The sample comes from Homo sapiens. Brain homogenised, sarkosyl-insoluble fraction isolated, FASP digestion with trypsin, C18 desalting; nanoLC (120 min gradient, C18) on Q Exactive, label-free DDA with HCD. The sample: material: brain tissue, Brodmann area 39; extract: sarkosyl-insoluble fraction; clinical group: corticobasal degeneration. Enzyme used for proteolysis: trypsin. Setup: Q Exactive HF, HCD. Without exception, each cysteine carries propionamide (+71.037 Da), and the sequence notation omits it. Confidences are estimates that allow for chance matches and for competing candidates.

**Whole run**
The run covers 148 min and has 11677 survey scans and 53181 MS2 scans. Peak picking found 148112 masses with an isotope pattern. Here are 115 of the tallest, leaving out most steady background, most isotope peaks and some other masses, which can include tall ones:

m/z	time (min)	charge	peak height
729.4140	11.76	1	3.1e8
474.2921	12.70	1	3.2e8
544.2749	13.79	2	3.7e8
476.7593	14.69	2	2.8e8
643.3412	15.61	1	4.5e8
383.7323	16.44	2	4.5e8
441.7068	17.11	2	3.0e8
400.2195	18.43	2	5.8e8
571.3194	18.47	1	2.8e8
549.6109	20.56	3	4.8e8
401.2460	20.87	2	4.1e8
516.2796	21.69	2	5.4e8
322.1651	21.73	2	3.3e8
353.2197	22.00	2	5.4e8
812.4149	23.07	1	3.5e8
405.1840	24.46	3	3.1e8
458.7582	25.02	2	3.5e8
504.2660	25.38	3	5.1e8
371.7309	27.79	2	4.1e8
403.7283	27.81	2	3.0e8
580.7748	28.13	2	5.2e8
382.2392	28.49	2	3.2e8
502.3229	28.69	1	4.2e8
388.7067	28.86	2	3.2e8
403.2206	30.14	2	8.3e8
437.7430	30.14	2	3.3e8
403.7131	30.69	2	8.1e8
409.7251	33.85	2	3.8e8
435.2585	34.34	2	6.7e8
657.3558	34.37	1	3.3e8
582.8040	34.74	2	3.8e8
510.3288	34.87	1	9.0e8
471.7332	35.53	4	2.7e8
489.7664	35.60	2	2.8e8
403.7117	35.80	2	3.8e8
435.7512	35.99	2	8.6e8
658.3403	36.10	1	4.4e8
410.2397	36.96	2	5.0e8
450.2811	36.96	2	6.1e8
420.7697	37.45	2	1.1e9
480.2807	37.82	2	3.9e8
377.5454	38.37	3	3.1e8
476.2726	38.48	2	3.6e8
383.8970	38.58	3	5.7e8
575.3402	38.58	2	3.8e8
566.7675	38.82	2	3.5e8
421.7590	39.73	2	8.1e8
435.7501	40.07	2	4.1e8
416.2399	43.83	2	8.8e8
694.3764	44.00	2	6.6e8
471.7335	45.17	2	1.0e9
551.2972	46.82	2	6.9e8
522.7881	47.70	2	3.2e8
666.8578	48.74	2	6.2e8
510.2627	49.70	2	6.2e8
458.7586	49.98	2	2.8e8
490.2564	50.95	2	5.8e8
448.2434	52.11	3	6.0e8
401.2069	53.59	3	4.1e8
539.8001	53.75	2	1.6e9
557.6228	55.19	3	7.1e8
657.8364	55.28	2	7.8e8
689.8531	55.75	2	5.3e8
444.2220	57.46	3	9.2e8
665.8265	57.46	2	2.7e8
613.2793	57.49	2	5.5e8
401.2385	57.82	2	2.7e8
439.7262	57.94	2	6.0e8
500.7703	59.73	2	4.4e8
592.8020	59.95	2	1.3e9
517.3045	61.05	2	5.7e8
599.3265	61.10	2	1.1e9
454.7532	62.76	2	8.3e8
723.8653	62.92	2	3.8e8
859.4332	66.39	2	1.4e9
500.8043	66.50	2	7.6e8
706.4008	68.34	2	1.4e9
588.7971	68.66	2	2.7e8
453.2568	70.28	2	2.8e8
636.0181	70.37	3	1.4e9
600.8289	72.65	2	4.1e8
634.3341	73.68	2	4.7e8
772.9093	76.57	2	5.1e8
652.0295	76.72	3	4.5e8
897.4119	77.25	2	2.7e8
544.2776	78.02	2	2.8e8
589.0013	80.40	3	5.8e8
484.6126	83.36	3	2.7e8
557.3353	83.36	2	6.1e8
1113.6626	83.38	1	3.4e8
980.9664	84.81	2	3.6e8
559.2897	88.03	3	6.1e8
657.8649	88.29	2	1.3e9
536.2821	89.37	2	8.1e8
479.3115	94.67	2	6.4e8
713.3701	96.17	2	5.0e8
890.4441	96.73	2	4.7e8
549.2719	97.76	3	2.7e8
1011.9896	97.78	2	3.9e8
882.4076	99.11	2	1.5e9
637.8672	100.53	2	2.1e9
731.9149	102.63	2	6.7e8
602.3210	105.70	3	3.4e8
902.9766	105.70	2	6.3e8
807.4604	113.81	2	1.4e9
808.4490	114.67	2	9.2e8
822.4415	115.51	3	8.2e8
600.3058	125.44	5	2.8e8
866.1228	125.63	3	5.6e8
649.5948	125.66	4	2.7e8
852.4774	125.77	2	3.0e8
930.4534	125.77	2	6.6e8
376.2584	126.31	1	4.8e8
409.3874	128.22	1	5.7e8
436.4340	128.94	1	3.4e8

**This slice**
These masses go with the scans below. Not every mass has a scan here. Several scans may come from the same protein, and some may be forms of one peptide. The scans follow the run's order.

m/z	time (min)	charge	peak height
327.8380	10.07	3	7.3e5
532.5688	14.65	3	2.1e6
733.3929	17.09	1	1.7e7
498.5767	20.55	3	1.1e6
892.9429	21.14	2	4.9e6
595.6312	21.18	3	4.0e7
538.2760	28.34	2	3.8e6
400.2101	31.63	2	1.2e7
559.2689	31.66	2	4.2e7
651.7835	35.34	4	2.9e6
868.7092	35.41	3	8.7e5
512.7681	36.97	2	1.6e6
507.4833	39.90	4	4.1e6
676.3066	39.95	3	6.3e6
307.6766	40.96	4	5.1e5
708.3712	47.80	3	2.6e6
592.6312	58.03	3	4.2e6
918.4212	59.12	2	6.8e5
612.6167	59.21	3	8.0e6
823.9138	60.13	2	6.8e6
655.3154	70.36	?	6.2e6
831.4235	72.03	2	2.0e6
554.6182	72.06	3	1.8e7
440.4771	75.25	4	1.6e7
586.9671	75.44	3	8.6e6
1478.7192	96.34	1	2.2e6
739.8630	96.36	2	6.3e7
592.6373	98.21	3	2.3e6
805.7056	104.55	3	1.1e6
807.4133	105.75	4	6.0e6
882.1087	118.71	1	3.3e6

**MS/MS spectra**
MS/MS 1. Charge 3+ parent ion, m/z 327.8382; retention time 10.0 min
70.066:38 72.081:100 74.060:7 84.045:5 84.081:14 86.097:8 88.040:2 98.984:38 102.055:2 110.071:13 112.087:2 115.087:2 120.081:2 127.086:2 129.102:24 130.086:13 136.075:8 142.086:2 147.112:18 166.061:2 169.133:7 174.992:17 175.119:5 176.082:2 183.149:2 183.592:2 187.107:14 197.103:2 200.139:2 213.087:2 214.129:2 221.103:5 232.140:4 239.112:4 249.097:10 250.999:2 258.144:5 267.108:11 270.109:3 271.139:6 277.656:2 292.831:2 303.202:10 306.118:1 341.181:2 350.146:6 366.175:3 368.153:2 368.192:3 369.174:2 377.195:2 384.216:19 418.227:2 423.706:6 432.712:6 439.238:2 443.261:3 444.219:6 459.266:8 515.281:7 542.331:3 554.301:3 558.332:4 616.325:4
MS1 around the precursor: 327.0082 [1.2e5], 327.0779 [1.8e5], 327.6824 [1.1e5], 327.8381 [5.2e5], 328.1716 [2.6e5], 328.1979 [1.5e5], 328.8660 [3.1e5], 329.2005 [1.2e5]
Identified fragments: y1 +K = 147.112, y1²⁺ = 74.060, y3 +GV = 303.202, y4 +D = 418.227, y5 +P = 515.281, y5²⁺ = 258.144, y6 +T = 616.325, y7²⁺ +H = 377.195, b3 +VEH = 366.175, b3²⁺ = 183.592, y1-H2O = 129.102, y1-NH3 = 130.086, y7-H2O²⁺ = 368.192, y8-H2O²⁺ = 432.712, int. PD = 213.087, int. HT-H2O = 221.103, int. HT = 239.112, int. EH-H2O = 249.097, int. EH = 267.108, int. PDG = 270.109, int. EHT-H2O = 350.146, int. EHT = 368.153, int. PDGV = 369.174, immonium P = 70.066, immonium V = 72.081, immonium E-H2O = 84.045, immonium K-NH3 = 84.081, immonium D = 88.040, immonium E = 102.055, immonium H = 110.071
Possible peptides:
1. VEHTPDGVK	near certain
From: Glycogen phosphorylase, brain form (PYGB, P11216)

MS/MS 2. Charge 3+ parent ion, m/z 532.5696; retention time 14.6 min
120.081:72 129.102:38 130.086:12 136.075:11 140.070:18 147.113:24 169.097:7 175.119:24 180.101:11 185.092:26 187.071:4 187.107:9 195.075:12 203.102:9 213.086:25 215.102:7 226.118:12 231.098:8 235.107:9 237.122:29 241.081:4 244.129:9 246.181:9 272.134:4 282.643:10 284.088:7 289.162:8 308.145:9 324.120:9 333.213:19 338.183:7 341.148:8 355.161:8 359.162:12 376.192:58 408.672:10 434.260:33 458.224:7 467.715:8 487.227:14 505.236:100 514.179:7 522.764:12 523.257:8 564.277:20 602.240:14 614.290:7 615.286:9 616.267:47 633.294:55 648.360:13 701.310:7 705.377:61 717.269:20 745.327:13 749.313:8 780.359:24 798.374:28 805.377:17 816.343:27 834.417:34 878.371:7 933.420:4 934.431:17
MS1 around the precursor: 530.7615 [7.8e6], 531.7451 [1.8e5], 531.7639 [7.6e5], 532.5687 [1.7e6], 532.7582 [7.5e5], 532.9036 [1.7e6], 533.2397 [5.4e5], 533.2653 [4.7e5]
Identified fragments: y1 +R = 175.119, y2 +N = 289.162, y3 +S = 376.192, y4 +E = 505.236, y5 +Q = 633.294, y6 +F = 780.359, b2 +VD = 215.102, b4 +KD = 458.224, b6 +NE = 701.310, b7 +D = 816.343, b7²⁺ = 408.672, y2-NH3 = 272.134, y4-H2O = 487.227, y5-H2O = 615.286, y5-NH3 = 616.267, y5-H2O²⁺ = 308.145, y7-NH3 = 878.371, b10-NH3²⁺ = 602.240, a2 = 187.107, int. DK = 244.129, immonium F = 120.081
Possible peptides:
1. VDKDNEDFQESNR	near certain
From: Ceruloplasmin (CP, P00450)

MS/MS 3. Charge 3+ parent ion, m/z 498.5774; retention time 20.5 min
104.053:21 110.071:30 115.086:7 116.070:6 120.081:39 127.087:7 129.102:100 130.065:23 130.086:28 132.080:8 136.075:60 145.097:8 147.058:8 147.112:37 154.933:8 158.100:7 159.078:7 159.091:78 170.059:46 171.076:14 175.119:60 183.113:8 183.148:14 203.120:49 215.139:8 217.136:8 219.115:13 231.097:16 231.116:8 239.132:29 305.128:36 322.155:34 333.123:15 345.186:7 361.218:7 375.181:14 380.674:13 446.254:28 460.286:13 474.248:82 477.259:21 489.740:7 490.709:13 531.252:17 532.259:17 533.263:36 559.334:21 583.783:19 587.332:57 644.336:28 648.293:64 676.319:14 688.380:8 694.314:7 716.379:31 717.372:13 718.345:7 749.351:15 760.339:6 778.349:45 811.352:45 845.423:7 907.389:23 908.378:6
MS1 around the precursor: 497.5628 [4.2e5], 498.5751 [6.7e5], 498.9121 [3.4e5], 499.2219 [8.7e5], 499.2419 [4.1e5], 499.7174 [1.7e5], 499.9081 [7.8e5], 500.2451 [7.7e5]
Identified fragments: y1 +R = 175.119, y3 +CK = 477.259, y3²⁺ = 239.132, y6 +EGD = 778.349, y7 +E = 907.389, b3 +RMS = 375.181, b4 +V = 474.248, b5 +I = 587.332, b6 +E = 716.379, b7 +E = 845.423, y6-H2O = 760.339, y6-H2O²⁺ = 380.674, a4 = 446.254, a5 = 559.334, a6 = 688.380, immonium M = 104.053
Possible peptides:
1. RMSVIEEGDCKR	near certain
From: Glycogen phosphorylase, brain form (PYGB, P11216)

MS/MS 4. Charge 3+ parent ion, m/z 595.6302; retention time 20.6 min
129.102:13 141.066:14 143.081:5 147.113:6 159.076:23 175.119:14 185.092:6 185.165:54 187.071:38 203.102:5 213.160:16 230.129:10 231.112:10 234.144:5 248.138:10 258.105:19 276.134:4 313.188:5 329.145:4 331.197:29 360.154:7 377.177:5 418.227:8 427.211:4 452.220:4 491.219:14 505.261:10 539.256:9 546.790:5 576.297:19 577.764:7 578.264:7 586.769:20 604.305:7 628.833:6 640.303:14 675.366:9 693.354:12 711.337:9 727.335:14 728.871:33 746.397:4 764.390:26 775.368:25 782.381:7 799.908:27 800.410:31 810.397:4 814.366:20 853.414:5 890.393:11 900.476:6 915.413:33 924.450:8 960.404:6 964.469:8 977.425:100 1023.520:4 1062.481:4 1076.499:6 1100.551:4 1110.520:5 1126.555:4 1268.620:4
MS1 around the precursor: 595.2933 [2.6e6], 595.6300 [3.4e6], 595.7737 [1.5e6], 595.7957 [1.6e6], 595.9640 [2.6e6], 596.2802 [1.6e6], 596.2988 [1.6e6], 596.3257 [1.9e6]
Identified fragments: y1 +K = 147.113, y2 +S = 234.144, y3 +P = 331.197, y4 +S = 418.227, y5 +S = 505.261, y6 +A = 576.297, y7 +V = 675.366, y8 +A = 746.397, y12 = 1100.551, y13²⁺ +R = 628.833, y14²⁺ +E = 693.354, y15²⁺ +A = 728.871, y16²⁺ +A = 764.390, y17²⁺ +A = 799.908, b2 +GE = 187.071, b3 +A = 258.105, b4 +A = 329.145, b8 = 782.381, b12 = 1110.520, y1-H2O = 129.102, y3-H2O = 313.188, y9-NH3 = 800.410, a2 = 159.076
Possible peptides:
1. GEAAAERPGEAAVASSPSK	near certain
From: Myristoylated alanine-rich C-kinase substrate (MARCKS, P29966)

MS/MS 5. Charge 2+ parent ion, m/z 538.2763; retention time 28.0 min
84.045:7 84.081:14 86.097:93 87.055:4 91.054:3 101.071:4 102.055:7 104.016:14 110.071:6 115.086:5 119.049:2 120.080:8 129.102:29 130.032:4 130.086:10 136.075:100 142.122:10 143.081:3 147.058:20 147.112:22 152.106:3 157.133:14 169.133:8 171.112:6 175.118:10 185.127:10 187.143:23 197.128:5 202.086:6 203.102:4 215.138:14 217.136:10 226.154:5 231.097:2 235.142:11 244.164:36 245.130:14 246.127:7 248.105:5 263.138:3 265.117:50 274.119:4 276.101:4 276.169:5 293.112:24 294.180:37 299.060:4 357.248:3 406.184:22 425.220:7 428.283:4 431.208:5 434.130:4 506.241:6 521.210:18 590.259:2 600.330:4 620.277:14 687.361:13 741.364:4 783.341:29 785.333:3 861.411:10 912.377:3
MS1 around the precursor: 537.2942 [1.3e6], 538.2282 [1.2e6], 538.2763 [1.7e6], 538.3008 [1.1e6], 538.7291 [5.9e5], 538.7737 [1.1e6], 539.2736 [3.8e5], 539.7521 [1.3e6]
Identified fragments: y1 +K = 147.112, y2 +P = 244.164, y3 +L = 357.248, y4 +A = 428.283, y6 +GD = 600.330, y7 +S = 687.361, y8 +C = 861.411, y8²⁺ = 431.208, b2 +IT = 215.138, y1-H2O = 129.102, y1-NH3 = 130.086, y2-H2O = 226.154, b2-H2O = 197.128, a2 = 187.143, int. CSGD = 434.130, immonium K-NH3 = 84.081, immonium L/I = 86.097
Possible peptides:
1. ITCSGDALPK	near certain
From: Immunoglobulin lambda variable 3-25 (IGLV3-25, P01717) (or a close relative)

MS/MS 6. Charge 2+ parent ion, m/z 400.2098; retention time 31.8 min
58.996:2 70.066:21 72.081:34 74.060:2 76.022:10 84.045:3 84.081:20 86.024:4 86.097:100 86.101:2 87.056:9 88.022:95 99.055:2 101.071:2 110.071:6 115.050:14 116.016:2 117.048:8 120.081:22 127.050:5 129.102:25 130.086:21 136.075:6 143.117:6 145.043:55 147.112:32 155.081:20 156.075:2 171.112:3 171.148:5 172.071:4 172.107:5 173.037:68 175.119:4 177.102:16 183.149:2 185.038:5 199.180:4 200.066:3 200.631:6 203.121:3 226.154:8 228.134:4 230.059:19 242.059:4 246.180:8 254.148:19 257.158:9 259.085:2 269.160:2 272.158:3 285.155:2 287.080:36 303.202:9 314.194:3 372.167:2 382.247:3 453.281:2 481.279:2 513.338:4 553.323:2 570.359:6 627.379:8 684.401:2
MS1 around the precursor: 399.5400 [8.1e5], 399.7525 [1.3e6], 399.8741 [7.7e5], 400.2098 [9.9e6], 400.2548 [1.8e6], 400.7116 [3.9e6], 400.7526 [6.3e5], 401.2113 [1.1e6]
Identified fragments: y1 +K = 147.112, b2 +NL = 228.134, y1-H2O = 129.102, y1-NH3 = 130.086, y2-H2O = 226.154, a1 = 87.056, immonium P = 70.066, immonium K-NH3 = 84.081, immonium L/I = 86.097
Possible peptides:
1. NLPGCPK	toss-up
From: Zinc finger protein 541 (ZNF541, Q9H0D2), if the peptide is right

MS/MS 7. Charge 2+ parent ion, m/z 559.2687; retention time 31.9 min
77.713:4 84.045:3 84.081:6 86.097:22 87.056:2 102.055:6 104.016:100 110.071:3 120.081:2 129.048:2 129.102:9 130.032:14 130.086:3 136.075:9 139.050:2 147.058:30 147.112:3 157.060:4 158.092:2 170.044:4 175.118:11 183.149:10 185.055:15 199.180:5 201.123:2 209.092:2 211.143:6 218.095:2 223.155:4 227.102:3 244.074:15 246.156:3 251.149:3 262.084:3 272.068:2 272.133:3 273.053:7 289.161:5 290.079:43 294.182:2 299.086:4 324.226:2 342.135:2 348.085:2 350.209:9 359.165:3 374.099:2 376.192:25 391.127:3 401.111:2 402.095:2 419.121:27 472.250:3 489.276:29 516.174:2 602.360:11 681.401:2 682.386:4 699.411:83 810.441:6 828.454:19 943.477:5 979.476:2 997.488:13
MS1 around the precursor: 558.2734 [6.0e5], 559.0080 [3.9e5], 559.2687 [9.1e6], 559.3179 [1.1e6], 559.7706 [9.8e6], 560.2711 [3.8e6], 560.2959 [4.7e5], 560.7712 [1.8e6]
Identified fragments: y1 +R = 175.118, y2 +N = 289.161, y3 +S = 376.192, y4 +L = 489.276, y5 +I = 602.360, y6 +P = 699.411, y6²⁺ = 350.209, y7 +E = 828.454, y8 +D = 943.477, b2 +CD = 290.079, b3 +E = 419.121, b4 +P = 516.174, y1-NH3 = 158.092, y2-NH3 = 272.133, y3-NH3 = 359.165, y6-H2O = 681.401, y6-NH3 = 682.386, y7-H2O = 810.441, b2-H2O = 272.068, b3-H2O = 401.111, a1 = 147.058, a2 = 262.084, a3 = 391.127, int. PI-CO = 183.149, int. LS = 201.123, int. EP-H2O = 209.092, int. PI = 211.143, int. EP = 227.102, int. PIL = 324.226, immonium E-H2O = 84.045, immonium L/I = 86.097, immonium N = 87.056, immonium E = 102.055
Possible peptides:
1. CDEPILSNR	near certain
From: Phosphatidylethanolamine-binding protein 1 (PEBP1, P30086)

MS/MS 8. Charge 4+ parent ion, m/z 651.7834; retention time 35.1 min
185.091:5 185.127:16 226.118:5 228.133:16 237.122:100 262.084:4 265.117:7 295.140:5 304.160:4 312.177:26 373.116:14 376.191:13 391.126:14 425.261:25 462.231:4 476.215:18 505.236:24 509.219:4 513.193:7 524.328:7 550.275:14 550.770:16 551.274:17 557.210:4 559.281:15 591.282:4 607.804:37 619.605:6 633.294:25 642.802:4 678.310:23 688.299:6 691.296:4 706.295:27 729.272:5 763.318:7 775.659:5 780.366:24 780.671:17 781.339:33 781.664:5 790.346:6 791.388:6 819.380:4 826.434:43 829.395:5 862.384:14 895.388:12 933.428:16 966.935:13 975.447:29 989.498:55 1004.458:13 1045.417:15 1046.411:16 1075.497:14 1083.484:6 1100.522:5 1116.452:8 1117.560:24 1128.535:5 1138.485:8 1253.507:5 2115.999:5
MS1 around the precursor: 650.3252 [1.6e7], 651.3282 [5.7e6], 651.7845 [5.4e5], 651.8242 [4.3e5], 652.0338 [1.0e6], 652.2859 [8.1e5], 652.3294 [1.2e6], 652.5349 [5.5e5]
Relative to scan 2, the neutral mass is about 1008.42 Da heavier. Recurring here: that scan's y3, y4, y5 and y6.
Identified fragments: y3 +SNR = 376.191, y4 +E = 505.236, y5 +Q = 633.294, y6 +F = 780.366, y7 +D = 895.388, y9 +NE = 1138.485, y10 +D = 1253.507, y11²⁺ +K = 691.296, y14²⁺ +KVD = 862.384, y16²⁺ +PE = 975.447, y18²⁺ +SE = 1083.484, y19³⁺ +C = 780.671, b2 +TY = 265.117, y16-NH3²⁺ = 966.935, a2 = 237.122, int. CSE-H2O = 373.116, int. CSE = 391.126
Possible peptides:
1. TYCSEPEKVDKDNEDFQESNR	near certain
From: Ceruloplasmin (CP, P00450)

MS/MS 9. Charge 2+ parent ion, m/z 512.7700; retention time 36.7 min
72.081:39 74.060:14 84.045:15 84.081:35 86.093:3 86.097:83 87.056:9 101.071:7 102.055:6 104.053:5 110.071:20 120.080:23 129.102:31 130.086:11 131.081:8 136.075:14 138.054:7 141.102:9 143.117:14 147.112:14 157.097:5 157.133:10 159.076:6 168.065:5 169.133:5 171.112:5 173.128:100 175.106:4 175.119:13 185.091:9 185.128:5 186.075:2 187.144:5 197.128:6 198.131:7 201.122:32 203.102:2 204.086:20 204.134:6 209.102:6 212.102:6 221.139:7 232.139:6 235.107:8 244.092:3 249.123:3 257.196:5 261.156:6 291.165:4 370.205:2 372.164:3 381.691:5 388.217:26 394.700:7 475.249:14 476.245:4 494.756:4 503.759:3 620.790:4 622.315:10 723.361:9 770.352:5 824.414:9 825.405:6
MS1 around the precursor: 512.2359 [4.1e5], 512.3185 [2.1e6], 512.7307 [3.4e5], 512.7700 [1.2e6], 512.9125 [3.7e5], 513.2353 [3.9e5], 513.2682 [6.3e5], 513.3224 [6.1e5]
Identified fragments: y1 +K = 147.112, y2 +G = 204.134, y3 +S = 291.165, y4 +P = 388.217, y5 +S = 475.249, y6 +F = 622.315, y7 +T = 723.361, y8 +T = 824.414, b2 +SL = 201.122, y1-H2O = 129.102, y1-NH3 = 130.086, y4-H2O = 370.205, a2 = 173.128, precursor-H2O²⁺ = 503.759, int. SP-CO = 157.097, int. TT-CO = 175.106, int. SP = 185.091, int. TT = 203.102, int. FS = 235.107, int. TF = 249.123, immonium T = 74.060, immonium K-NH3 = 84.081, immonium L/I = 86.097, immonium F = 120.080
Possible peptides:
1. SLTTFSPSGK	near certain
From: Proteasome subunit alpha type-2 (PSMA2, P25787)

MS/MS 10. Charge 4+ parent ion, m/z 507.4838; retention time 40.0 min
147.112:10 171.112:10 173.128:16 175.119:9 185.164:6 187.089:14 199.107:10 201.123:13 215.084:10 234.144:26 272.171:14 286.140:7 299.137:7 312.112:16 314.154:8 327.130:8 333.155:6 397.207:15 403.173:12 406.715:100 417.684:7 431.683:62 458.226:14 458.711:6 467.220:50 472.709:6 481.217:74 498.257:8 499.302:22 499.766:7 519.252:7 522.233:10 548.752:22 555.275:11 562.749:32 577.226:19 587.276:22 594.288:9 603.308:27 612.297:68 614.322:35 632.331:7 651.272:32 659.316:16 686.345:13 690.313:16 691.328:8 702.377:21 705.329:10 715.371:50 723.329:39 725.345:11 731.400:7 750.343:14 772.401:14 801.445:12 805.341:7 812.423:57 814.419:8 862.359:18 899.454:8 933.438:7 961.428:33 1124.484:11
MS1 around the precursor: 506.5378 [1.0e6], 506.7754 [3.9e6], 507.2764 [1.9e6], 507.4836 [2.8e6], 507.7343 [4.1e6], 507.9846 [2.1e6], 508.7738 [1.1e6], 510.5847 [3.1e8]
Identified fragments: y1 +K = 147.112, y2 +S = 234.144, y3 +Y = 397.207, y3²⁺ = 199.107, y4 +T = 498.257, y5 +G = 555.275, y6 +G = 612.297, b2 +CH = 312.112, b5 +AGH = 577.226, b6 +L = 690.313, b7 +N[+0.9840] = 805.341, b7²⁺ = 403.173, b8 +G = 862.359, b8²⁺ = 431.683, b9 +V = 961.428, b9²⁺ = 481.217, b10 +Y = 1124.484, b10²⁺ = 562.749, y6-H2O = 594.288, y7-NH3 = 723.329, b9-NH3²⁺ = 472.709, a9 = 933.438, int. LN[+0.9840]G = 286.140
Possible peptides:
1. CHAGHLN[+0.9840]GVYYQGGTYSK	near certain
From: Fibrinogen gamma chain (FGG, P02679)

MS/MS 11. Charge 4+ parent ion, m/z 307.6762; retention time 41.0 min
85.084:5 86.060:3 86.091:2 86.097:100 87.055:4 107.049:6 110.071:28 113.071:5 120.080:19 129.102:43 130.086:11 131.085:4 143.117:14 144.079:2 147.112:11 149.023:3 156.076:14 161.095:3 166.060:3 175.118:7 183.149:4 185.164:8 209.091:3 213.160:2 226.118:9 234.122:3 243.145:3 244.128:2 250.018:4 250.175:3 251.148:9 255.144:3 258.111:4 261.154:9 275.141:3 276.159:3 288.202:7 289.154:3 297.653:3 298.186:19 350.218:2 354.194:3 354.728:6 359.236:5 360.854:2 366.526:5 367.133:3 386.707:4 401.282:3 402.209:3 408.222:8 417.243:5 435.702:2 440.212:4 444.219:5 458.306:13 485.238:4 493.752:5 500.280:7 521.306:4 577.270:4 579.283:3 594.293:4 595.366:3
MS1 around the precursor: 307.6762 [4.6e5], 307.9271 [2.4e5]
Identified fragments: y1 +K = 147.112, y2 +N = 261.154, y3 +F = 408.222, y4 +L = 521.306, y6²⁺ +NH = 386.707, y7²⁺ +D = 444.219, y8²⁺ +V = 493.752, b6²⁺ = 354.194, y1-H2O = 129.102, y1-NH3 = 130.086, y2-H2O = 243.145, y2-NH3 = 244.128, y7-NH3²⁺ = 435.702, y8-NH3²⁺ = 485.238, int. HL = 251.148, int. DNH = 367.133, immonium L/I = 86.097, immonium N = 87.055, immonium H = 110.071, immonium F = 120.080
Possible peptides:
1. IKVDNHLFNK	near certain
From: Phosphatidylinositol 5-phosphate 4-kinase type-2 alpha (PIP4K2A, P48426) (or a close relative)

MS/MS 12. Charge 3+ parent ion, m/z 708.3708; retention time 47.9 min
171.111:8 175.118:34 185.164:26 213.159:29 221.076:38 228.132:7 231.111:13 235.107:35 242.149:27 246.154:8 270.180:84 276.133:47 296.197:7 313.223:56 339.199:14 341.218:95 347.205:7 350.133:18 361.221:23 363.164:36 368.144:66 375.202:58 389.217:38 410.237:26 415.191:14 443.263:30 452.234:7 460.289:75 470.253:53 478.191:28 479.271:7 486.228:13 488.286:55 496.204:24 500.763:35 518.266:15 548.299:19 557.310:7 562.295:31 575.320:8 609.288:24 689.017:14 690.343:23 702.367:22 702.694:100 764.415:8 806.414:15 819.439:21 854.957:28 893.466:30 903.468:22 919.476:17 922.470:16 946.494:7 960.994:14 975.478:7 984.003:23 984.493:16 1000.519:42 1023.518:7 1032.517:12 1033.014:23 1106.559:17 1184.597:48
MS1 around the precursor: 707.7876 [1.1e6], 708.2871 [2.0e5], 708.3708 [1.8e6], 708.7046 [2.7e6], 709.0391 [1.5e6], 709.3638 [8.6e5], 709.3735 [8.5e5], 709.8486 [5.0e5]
Identified fragments: y1 +R = 175.118, y8 = 806.414, y9 +P = 903.468, y10 +P = 1000.519, y10²⁺ = 500.763, y12 +P[+15.9949]A = 1184.597, y16²⁺ = 819.439, y17²⁺ +A = 854.957, y18²⁺ +E = 919.476, y19²⁺ +E = 984.003, b3 +REE = 415.191, b4 +A = 486.228, b8²⁺ = 470.253, b10²⁺ +P[+15.9949]A = 562.295, b14²⁺ = 764.415, b18²⁺ = 893.466, y19-NH3²⁺ = 975.478, b4-NH3²⁺ = 235.107, b8-NH3 = 922.470, b9-NH3²⁺ = 518.266, b10-NH3 = 1106.559, precursor-H2O³⁺ = 702.367, precursor-NH3³⁺ = 702.694
Possible peptides:
1. REEAPSLRP[+15.9949]APPPISGGGYR	likely
From: Fibrinogen beta chain (FGB, P02675), if the peptide is right

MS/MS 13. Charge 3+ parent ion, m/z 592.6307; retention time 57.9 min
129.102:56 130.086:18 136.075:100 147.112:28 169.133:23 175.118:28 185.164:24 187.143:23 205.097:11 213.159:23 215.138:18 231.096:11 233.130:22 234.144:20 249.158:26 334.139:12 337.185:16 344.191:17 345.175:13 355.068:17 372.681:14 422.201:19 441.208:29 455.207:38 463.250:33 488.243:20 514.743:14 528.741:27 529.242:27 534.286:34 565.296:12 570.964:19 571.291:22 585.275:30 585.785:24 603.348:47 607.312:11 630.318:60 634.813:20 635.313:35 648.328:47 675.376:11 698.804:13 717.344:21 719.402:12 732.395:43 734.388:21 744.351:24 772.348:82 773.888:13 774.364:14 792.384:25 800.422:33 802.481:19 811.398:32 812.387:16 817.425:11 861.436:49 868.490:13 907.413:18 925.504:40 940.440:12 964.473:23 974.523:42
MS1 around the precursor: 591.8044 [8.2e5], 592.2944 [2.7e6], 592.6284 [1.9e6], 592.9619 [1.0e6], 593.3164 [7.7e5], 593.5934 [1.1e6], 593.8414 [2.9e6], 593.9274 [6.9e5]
Identified fragments: y1 +K = 147.112, y2 +S = 234.144, y4 +TQ = 463.250, y5 +A = 534.286, y6 +N = 648.328, y7 +Y = 811.398, y8 +E = 940.440, b5 = 603.348, b6 +M = 734.388, b8 +TE = 964.473, y1-H2O = 129.102, y1-NH3 = 130.086, y3-H2O = 344.191, y3-NH3 = 345.175, y6-H2O = 630.318, b7-H2O = 817.425, immonium Y = 136.075
Possible peptides:
1. KFVEVMTEYNATQSK picked at isotope +1	very likely
From: Syntaxin-1B (STX1B, P61266)

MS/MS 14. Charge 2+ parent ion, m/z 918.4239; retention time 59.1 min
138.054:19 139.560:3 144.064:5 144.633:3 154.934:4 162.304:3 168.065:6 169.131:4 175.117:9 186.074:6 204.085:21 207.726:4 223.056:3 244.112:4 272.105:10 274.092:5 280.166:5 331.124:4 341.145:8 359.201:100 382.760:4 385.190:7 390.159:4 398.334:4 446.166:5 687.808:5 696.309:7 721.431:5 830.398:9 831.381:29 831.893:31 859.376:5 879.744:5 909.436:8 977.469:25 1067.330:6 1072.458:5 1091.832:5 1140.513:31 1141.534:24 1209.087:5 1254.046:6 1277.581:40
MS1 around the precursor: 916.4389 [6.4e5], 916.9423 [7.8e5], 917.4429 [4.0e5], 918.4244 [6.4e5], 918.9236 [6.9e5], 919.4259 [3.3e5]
Identified fragments: y1 +R = 175.117, y3 +PS = 359.201, y8 = 830.398, y9 +F = 977.469, y10 +Y = 1140.513, y11 +H = 1277.581, b4 = 446.166, b6 +IH = 696.309, b7 +Y = 859.376, b15²⁺ = 831.381, int. PC = 272.105, int. PCI = 385.190
Possible peptides:
1. SSPCIHYFTGTPDPSR	very likely
From: Secernin-1 (SCRN1, Q12765)

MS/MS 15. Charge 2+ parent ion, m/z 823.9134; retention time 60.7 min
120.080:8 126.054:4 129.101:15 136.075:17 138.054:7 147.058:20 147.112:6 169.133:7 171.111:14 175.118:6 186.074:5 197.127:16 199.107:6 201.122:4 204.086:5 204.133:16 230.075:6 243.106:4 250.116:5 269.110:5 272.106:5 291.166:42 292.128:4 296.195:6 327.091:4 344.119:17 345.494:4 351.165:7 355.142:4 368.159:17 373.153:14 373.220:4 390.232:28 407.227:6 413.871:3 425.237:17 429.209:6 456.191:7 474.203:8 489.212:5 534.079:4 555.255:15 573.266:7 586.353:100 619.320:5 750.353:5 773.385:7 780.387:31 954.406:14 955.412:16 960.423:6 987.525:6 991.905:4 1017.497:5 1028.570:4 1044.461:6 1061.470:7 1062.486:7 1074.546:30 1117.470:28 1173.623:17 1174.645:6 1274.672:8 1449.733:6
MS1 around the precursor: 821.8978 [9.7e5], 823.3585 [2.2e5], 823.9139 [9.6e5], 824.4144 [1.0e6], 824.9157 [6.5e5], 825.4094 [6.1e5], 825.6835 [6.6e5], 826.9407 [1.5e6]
Identified fragments: y1 +K = 147.112, y2 +G = 204.133, y3 +S = 291.166, y4 +V = 390.232, y6 +PV = 586.353, y9 +CNI = 987.525, y10 +S = 1074.546, y11 +V = 1173.623, y12 +T = 1274.672, y14²⁺ +PC = 773.385, b2 +TP = 199.107, b3 +C = 373.153, b4 +T = 474.203, b5 +V = 573.266, b9 = 1061.470, y1-H2O = 129.101, b3-H2O = 355.142, b4-H2O = 456.191, b5-H2O = 555.255, a2 = 171.111, int. PV-CO = 169.133, int. PV = 197.127, int. TV = 201.122, int. PC = 272.106, int. PVV = 296.195, int. SCNI = 489.212
Possible peptides:
1. TPCTVSCNIPVVSGK	near certain
From: Fibrinogen beta chain (FGB, P02675)

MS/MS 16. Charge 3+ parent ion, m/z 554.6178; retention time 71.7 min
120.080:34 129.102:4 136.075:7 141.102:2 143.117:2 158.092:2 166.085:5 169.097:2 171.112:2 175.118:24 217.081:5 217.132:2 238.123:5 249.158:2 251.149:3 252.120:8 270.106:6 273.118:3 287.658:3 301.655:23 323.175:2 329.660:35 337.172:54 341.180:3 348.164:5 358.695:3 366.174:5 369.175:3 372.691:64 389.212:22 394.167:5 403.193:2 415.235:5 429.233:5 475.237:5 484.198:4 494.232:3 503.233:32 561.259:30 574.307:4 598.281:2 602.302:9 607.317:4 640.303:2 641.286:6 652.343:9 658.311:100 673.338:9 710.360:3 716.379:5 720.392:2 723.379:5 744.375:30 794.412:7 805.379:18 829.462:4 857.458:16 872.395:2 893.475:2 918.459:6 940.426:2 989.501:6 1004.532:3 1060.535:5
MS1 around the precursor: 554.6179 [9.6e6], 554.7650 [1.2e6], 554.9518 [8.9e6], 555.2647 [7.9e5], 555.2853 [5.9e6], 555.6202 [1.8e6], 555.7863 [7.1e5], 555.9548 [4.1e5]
Identified fragments: y1 +R = 175.118, y3 +VD = 389.212, y5 +GD = 561.259, y6 +P = 658.311, y6²⁺ = 329.660, y7 +F = 805.379, y7²⁺ = 403.193, y8 +L = 918.459, y9 +A = 989.501, y10 +A = 1060.535, b2 +HL = 251.149, b3 +D = 366.174, b4 +H = 503.233, b4²⁺ = 252.120, b5 +V = 602.302, b5²⁺ = 301.655, b6 +A = 673.338, b6²⁺ = 337.172, b7 +A = 744.375, b7²⁺ = 372.691, b8 +L = 857.458, b8²⁺ = 429.233, b9 +F = 1004.532, y1-NH3 = 158.092, y2-NH3 = 273.118, y6-H2O = 640.303, y6-NH3 = 641.286, b3-H2O = 348.164, a4 = 475.237, a5 = 574.307, a7 = 716.379, a8 = 829.462, int. VA-CO = 143.117, int. VA = 171.112, int. PGD = 270.106, int. PGDV = 369.175, int. PGDVD = 484.198, immonium F = 120.080
Possible peptides:
1. HLDHVAALFPGDVDR	near certain
From: Glycogen phosphorylase, brain form (PYGB, P11216)

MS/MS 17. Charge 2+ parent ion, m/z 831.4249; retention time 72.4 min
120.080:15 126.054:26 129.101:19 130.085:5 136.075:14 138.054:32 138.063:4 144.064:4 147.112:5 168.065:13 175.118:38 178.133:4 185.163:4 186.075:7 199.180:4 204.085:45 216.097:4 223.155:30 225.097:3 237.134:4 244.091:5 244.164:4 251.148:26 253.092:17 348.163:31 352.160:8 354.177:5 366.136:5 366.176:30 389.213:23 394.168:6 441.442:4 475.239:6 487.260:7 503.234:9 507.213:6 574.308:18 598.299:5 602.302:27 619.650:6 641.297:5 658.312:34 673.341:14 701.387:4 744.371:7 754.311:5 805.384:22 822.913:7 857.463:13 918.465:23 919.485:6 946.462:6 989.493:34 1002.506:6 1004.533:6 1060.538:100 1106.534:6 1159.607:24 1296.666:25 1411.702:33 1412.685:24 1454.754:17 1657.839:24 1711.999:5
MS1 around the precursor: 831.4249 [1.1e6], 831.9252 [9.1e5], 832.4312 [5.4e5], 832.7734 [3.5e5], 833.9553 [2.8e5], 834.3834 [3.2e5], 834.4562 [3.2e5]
The same neutral mass as scan 16, at another charge. Shared peaks include scan 16's b9, y1, y3, y6, y7, y8, y9 and y10.
Identified fragments: y1 +R = 175.118, y3 +VD = 389.213, y6 +PGD = 658.312, y7 +F = 805.384, y8 +L = 918.465, y9 +A = 989.493, y10 +A = 1060.538, y11 +V = 1159.607, y12 +H = 1296.666, y13 +D = 1411.702, b2 +HL = 251.148, b3 +D = 366.176, b4 +H = 503.234, b5 +V = 602.302, b6 +A = 673.341, b7 +A = 744.371, b8 +L = 857.463, b9 +F = 1004.533, b3-H2O = 348.163, a2 = 223.155, a4 = 475.239, a5 = 574.308, precursor-NH3²⁺ = 822.913, int. DH-CO = 225.097, int. HV = 237.134, int. DH = 253.092, int. DHV = 352.160, immonium F = 120.080
Possible peptides:
1. HLDHVAALFPGDVDR	near certain
From: Glycogen phosphorylase, brain form (PYGB, P11216)

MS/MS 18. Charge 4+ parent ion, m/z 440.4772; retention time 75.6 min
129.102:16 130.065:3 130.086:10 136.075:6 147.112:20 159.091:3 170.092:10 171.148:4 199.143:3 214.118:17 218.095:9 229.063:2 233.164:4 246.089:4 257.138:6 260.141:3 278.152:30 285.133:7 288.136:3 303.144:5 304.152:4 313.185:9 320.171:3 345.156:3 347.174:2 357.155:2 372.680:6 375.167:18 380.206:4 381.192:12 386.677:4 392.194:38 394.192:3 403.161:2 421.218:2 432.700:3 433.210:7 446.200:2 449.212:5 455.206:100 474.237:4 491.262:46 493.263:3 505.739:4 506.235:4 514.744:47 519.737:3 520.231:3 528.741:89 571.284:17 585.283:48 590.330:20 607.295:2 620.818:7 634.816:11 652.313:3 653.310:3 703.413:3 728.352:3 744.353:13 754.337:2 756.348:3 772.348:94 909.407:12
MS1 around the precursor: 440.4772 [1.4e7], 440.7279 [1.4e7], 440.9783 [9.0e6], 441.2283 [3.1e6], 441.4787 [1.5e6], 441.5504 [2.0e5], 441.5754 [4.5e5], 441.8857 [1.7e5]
Identified fragments: y1 +K = 147.112, y2 +M = 278.152, y3 +N = 392.194, y4 +V = 491.262, y5 +V = 590.330, y6 +L = 703.413, b2 +YR = 320.171, b3 +E = 449.212, b5 +WH = 772.348, b5²⁺ = 386.677, b6 +H = 909.407, b6²⁺ = 455.206, b7²⁺ +F = 528.741, b8²⁺ +L = 585.283, b9²⁺ +V = 634.816, y1-H2O = 129.102, y1-NH3 = 130.086, y2-H2O = 260.141, y3-NH3 = 375.167, y4-NH3 = 474.237, b2-NH3 = 303.144, b5-H2O = 754.337, b6-H2O²⁺ = 446.200, b7-H2O²⁺ = 519.737, b7-NH3²⁺ = 520.231, a3 = 421.218, a5 = 744.353, int. VV-CO = 171.148, int. VV = 199.143, int. VN = 214.118, int. NM-CO = 218.095, int. NM = 246.089, int. HF-CO = 257.138, int. HF = 285.133, int. VVN = 313.185, int. VNM = 345.156, immonium Y = 136.075, immonium W = 159.091
Possible peptides:
1. YREWHHFLVVNMK	near certain
From: Phosphatidylethanolamine-binding protein 1 (PEBP1, P30086)

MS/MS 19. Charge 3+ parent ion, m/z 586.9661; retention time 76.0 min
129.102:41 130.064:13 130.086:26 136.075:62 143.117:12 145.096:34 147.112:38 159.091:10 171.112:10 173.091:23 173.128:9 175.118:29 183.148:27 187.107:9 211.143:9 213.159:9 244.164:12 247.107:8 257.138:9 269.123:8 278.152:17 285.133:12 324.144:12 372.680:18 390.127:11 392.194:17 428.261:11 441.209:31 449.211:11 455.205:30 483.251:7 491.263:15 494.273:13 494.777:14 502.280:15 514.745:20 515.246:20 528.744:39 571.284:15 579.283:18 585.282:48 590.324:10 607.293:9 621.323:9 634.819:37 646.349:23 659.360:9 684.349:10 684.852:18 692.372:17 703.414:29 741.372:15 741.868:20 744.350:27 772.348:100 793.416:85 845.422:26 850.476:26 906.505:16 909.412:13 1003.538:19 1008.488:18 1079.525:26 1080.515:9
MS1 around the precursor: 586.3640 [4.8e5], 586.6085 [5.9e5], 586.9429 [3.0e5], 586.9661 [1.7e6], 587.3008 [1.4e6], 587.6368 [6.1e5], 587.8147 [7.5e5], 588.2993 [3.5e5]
Same neutral mass as scan 18, in a different charge state and at about the same time. Shared peaks include that scan's b8²⁺, b9²⁺, y1, y2, y3, y4, y5 and y6.
Identified fragments: y1 +K = 147.112, y2 +M = 278.152, y3 +N = 392.194, y4 +V = 491.263, y5 +V = 590.324, y6 +L = 703.414, y7 +F = 850.476, y8²⁺ +H = 494.273, b3 +YRE = 449.211, b5 +WH = 772.348, b6 +H = 909.412, b6²⁺ = 455.205, b7²⁺ +F = 528.744, b8²⁺ +L = 585.282, b9²⁺ +V = 634.819, b10²⁺ +V = 684.349, b11²⁺ +N = 741.372, y1-H2O = 129.102, y1-NH3 = 130.086, a5 = 744.350, int. LV = 213.159, int. HF-CO = 257.138, int. HF = 285.133, int. WH = 324.144, immonium Y = 136.075, immonium W = 159.091, y8²⁺ 13C = 494.777, b11²⁺ 13C = 741.868
Possible peptides:
1. YREWHHFLVVNMK	near certain
From: Phosphatidylethanolamine-binding protein 1 (PEBP1, P30086)

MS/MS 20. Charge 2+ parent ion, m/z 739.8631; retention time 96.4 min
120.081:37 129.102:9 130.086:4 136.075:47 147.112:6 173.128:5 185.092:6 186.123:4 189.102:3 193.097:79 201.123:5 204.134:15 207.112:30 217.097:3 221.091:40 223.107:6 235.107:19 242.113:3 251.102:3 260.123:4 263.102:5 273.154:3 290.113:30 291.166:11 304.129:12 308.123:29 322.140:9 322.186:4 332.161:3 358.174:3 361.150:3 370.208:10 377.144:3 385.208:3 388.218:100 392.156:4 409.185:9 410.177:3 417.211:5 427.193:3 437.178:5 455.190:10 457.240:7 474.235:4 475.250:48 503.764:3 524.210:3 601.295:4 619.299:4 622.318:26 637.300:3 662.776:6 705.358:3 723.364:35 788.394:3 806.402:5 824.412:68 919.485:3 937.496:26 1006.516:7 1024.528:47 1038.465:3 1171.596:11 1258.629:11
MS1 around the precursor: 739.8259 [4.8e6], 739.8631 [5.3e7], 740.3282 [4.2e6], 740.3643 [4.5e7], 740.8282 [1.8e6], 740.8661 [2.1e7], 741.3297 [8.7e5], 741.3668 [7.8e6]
Relative to scan 9, the neutral mass is about 454.19 Da heavier. The peaks in common include scan 9's y1, y2, y3, y4, y5, y6, y7 and y8.
Identified fragments: y1 +K = 147.112, y2 +G = 204.134, y3 +S = 291.166, y4 +P = 388.218, y5 +S = 475.250, y6 +F = 622.318, y7 +T = 723.364, y8 +T = 824.412, y9 +L = 937.496, y10 +S = 1024.528, y11 +F = 1171.596, y12 +S = 1258.629, b2 +GY = 221.091, b3 +S = 308.123, b4 +F = 455.190, y1-H2O = 129.102, y1-NH3 = 130.086, y2-H2O = 186.123, y3-H2O = 273.154, y4-H2O = 370.208, y5-H2O = 457.240, y7-H2O = 705.358, y8-H2O = 806.402, y9-H2O = 919.485, y10-H2O = 1006.516, y10-H2O²⁺ = 503.764, b3-H2O = 290.113, b4-H2O = 437.178, b5-H2O = 524.210, b6-H2O = 637.300, a2 = 193.097, a4 = 427.193, int. SL-CO = 173.128, int. SP = 185.092, int. SL = 201.123, int. SF-CO = 207.112, int. SF-H2O = 217.097, int. YS-CO = 223.107, int. SF = 235.107, int. PSG = 242.113, int. YS = 251.102, int. SFS-H2O = 304.129, int. SFS = 322.140, int. FSP = 332.161, immonium F = 120.081, immonium Y = 136.075
Possible peptides:
1. GYSFSLTTFSPSGK	near certain
From: Proteasome subunit alpha type-2 (PSMA2, P25787)

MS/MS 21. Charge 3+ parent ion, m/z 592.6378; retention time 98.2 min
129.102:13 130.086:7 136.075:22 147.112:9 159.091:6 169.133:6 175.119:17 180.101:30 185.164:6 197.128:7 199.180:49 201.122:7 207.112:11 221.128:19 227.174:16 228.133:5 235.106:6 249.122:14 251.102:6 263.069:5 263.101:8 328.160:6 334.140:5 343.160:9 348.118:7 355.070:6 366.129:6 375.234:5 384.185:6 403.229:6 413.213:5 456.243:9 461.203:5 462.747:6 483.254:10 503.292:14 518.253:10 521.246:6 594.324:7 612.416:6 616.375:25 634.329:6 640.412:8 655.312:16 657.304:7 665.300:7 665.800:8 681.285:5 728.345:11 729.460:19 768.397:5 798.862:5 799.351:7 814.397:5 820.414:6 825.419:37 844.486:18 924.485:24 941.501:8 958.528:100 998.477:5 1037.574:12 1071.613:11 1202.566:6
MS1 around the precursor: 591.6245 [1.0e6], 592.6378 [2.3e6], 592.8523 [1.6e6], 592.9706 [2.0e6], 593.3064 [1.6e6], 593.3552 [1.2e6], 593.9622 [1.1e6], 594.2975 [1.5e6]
Identified fragments: y1 +R = 175.119, y3 +VE = 403.229, y4 +D = 518.253, y5 +H = 655.312, y5²⁺ = 328.160, y6 +I = 768.397, y7 +G = 825.419, y7²⁺ = 413.213, y8 +V = 924.485, y8²⁺ = 462.747, y9 +L = 1037.574, b2-CH4SO = 197.128, int. DYS-H2O = 348.118, int. DYS = 366.129, immonium Y = 136.075
Possible peptides:
1. LM[+15.9949]DYSLLVGIHDVER	near certain
From: Phosphatidylinositol 5-phosphate 4-kinase type-2 alpha (PIP4K2A, P48426)

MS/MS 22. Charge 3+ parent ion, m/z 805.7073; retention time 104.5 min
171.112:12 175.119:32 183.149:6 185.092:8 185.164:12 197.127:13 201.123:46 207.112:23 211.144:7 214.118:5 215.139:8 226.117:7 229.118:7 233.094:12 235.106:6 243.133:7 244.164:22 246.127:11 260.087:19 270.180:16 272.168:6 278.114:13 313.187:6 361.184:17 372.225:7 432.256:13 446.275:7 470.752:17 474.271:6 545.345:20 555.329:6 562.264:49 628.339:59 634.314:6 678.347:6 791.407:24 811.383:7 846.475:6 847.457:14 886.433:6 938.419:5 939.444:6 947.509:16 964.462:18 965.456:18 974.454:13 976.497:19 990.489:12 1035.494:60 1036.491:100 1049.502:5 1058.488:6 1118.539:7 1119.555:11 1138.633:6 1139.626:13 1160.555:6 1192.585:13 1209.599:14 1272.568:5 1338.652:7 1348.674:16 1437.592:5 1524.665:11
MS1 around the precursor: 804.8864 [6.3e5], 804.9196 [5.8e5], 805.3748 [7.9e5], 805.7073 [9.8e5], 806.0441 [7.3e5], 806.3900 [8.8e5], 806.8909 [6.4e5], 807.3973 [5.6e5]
Identified fragments: no ion series assigned
Possible peptides: none found
Several fragments fit a peptide of similar m/z: GVLFGVPGAFTPGCSK (2+, m/z 804.42): b3 = 270.180, b5 = 474.271, y5 = 562.264, y10 = 1035.494, y13 = 1338.652

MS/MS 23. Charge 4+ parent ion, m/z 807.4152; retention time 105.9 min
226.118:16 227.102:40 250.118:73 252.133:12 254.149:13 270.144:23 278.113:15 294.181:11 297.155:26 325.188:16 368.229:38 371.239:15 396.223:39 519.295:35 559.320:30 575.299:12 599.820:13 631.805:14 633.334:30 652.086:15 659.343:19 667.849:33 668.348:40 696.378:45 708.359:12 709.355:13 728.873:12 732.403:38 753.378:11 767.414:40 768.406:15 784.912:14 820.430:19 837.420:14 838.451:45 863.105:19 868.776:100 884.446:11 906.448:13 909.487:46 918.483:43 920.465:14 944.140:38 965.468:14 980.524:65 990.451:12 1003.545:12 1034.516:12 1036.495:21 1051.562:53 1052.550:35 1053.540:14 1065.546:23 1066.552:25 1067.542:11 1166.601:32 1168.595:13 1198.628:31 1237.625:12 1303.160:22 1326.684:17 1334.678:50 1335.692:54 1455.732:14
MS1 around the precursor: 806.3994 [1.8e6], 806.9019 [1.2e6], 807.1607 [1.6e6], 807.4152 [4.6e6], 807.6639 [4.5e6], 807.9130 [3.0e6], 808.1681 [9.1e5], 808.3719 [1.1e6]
Identified fragments: y3 +PVR = 371.239, y5 +ST = 559.320, y6 +H = 696.378, y7 +A = 767.414, y8 +A = 838.451, y9 +A = 909.487, y10 +A = 980.524, y11 +A = 1051.562, y12 +F = 1198.628, y12²⁺ = 599.820, y13 +Q = 1326.684, y14 +E = 1455.732, y15²⁺ +L = 784.912, y16²⁺ +A = 820.430, y24³⁺ = 868.776, y26³⁺ +PE = 944.140, b4 = 297.155, b5 +V = 396.223, a5 = 368.229, int. GAP = 226.118, int. PVP = 294.181, int. GAPV = 325.188, int. PPKEEQ = 709.355
Possible peptides:
1. AGAPVPEPPKEEQQQALEQFAAAAAHSTPVR picked at isotope +1	likely
From: Band 4.1-like protein 3 (EPB41L3, Q9Y2J2), if the peptide is right

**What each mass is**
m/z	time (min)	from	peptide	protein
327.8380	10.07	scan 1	VEHTPDGVK	PYGB
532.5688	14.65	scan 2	VDKDNEDFQESNR	CP
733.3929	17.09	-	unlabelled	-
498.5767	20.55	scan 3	RMSVIEEGDCKR	PYGB
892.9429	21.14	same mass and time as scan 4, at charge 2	GEAAAERPGEAAVASSPSK	MARCKS
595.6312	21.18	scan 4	GEAAAERPGEAAVASSPSK	MARCKS
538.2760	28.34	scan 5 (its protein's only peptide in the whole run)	ITCSGDALPK	IGLV3-25 (or a close relative) (rests on one peptide)
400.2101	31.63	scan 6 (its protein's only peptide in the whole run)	NLPGCPK (uncertain)	ZNF541, if the peptide is right (rests on one peptide)
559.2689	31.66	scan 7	CDEPILSNR	PEBP1
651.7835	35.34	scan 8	TYCSEPEKVDKDNEDFQESNR	CP
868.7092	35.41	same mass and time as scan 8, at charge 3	TYCSEPEKVDKDNEDFQESNR	CP
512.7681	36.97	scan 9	SLTTFSPSGK	PSMA2
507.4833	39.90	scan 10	CHAGHLN[+0.9840]GVYYQGGTYSK	FGG
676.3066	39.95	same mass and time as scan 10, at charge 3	CHAGHLN[+0.9840]GVYYQGGTYSK	FGG
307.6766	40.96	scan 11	IKVDNHLFNK	PIP4K2A (or a close relative)
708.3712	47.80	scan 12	REEAPSLRP[+15.9949]APPPISGGGYR (uncertain)	FGB, if the peptide is right
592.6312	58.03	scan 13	KFVEVMTEYNATQSK picked at isotope +1	STX1B
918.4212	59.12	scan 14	SSPCIHYFTGTPDPSR	SCRN1
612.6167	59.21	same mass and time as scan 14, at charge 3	SSPCIHYFTGTPDPSR	SCRN1
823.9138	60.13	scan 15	TPCTVSCNIPVVSGK	FGB
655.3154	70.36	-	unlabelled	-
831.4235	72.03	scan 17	HLDHVAALFPGDVDR	PYGB
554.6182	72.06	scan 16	HLDHVAALFPGDVDR	PYGB
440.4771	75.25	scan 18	YREWHHFLVVNMK	PEBP1
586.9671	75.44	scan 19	YREWHHFLVVNMK	PEBP1
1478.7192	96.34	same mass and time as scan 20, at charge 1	GYSFSLTTFSPSGK	PSMA2
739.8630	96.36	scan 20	GYSFSLTTFSPSGK	PSMA2
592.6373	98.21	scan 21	LM[+15.9949]DYSLLVGIHDVER	PIP4K2A
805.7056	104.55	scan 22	unlabelled	-
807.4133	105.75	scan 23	AGAPVPEPPKEEQQQALEQFAAAAAHSTPVR picked at isotope +1 (uncertain)	EPB41L3, if the peptide is right
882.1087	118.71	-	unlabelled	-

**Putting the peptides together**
- Scans 1, 3, 16 and 17: 3 peptides of Glycogen phosphorylase, brain form (PYGB, P11216). These scans cover residues 207-215, 411-425 and 428-439 of its 843 residues.
- Scans 2 and 8: 2 peptides of Ceruloplasmin (CP, P00450). These scans cover residues 238-258 of its 1065 residues.
- Scans 7, 18 and 19: 2 peptides of Phosphatidylethanolamine-binding protein 1 (PEBP1, P30086). These scans cover residues 81-93 and 133-141 of its 187 residues.
- Scans 9 and 20: 2 peptides of Proteasome subunit alpha type-2 (PSMA2, P25787). These scans cover residues 5-18 of its 234 residues.
- Scans 11 and 21: 2 peptides of Phosphatidylinositol 5-phosphate 4-kinase type-2 alpha (PIP4K2A, P48426). These scans cover residues 72-81 and 271-285 of its 406 residues. 1 of the peptides could also come from a close relative.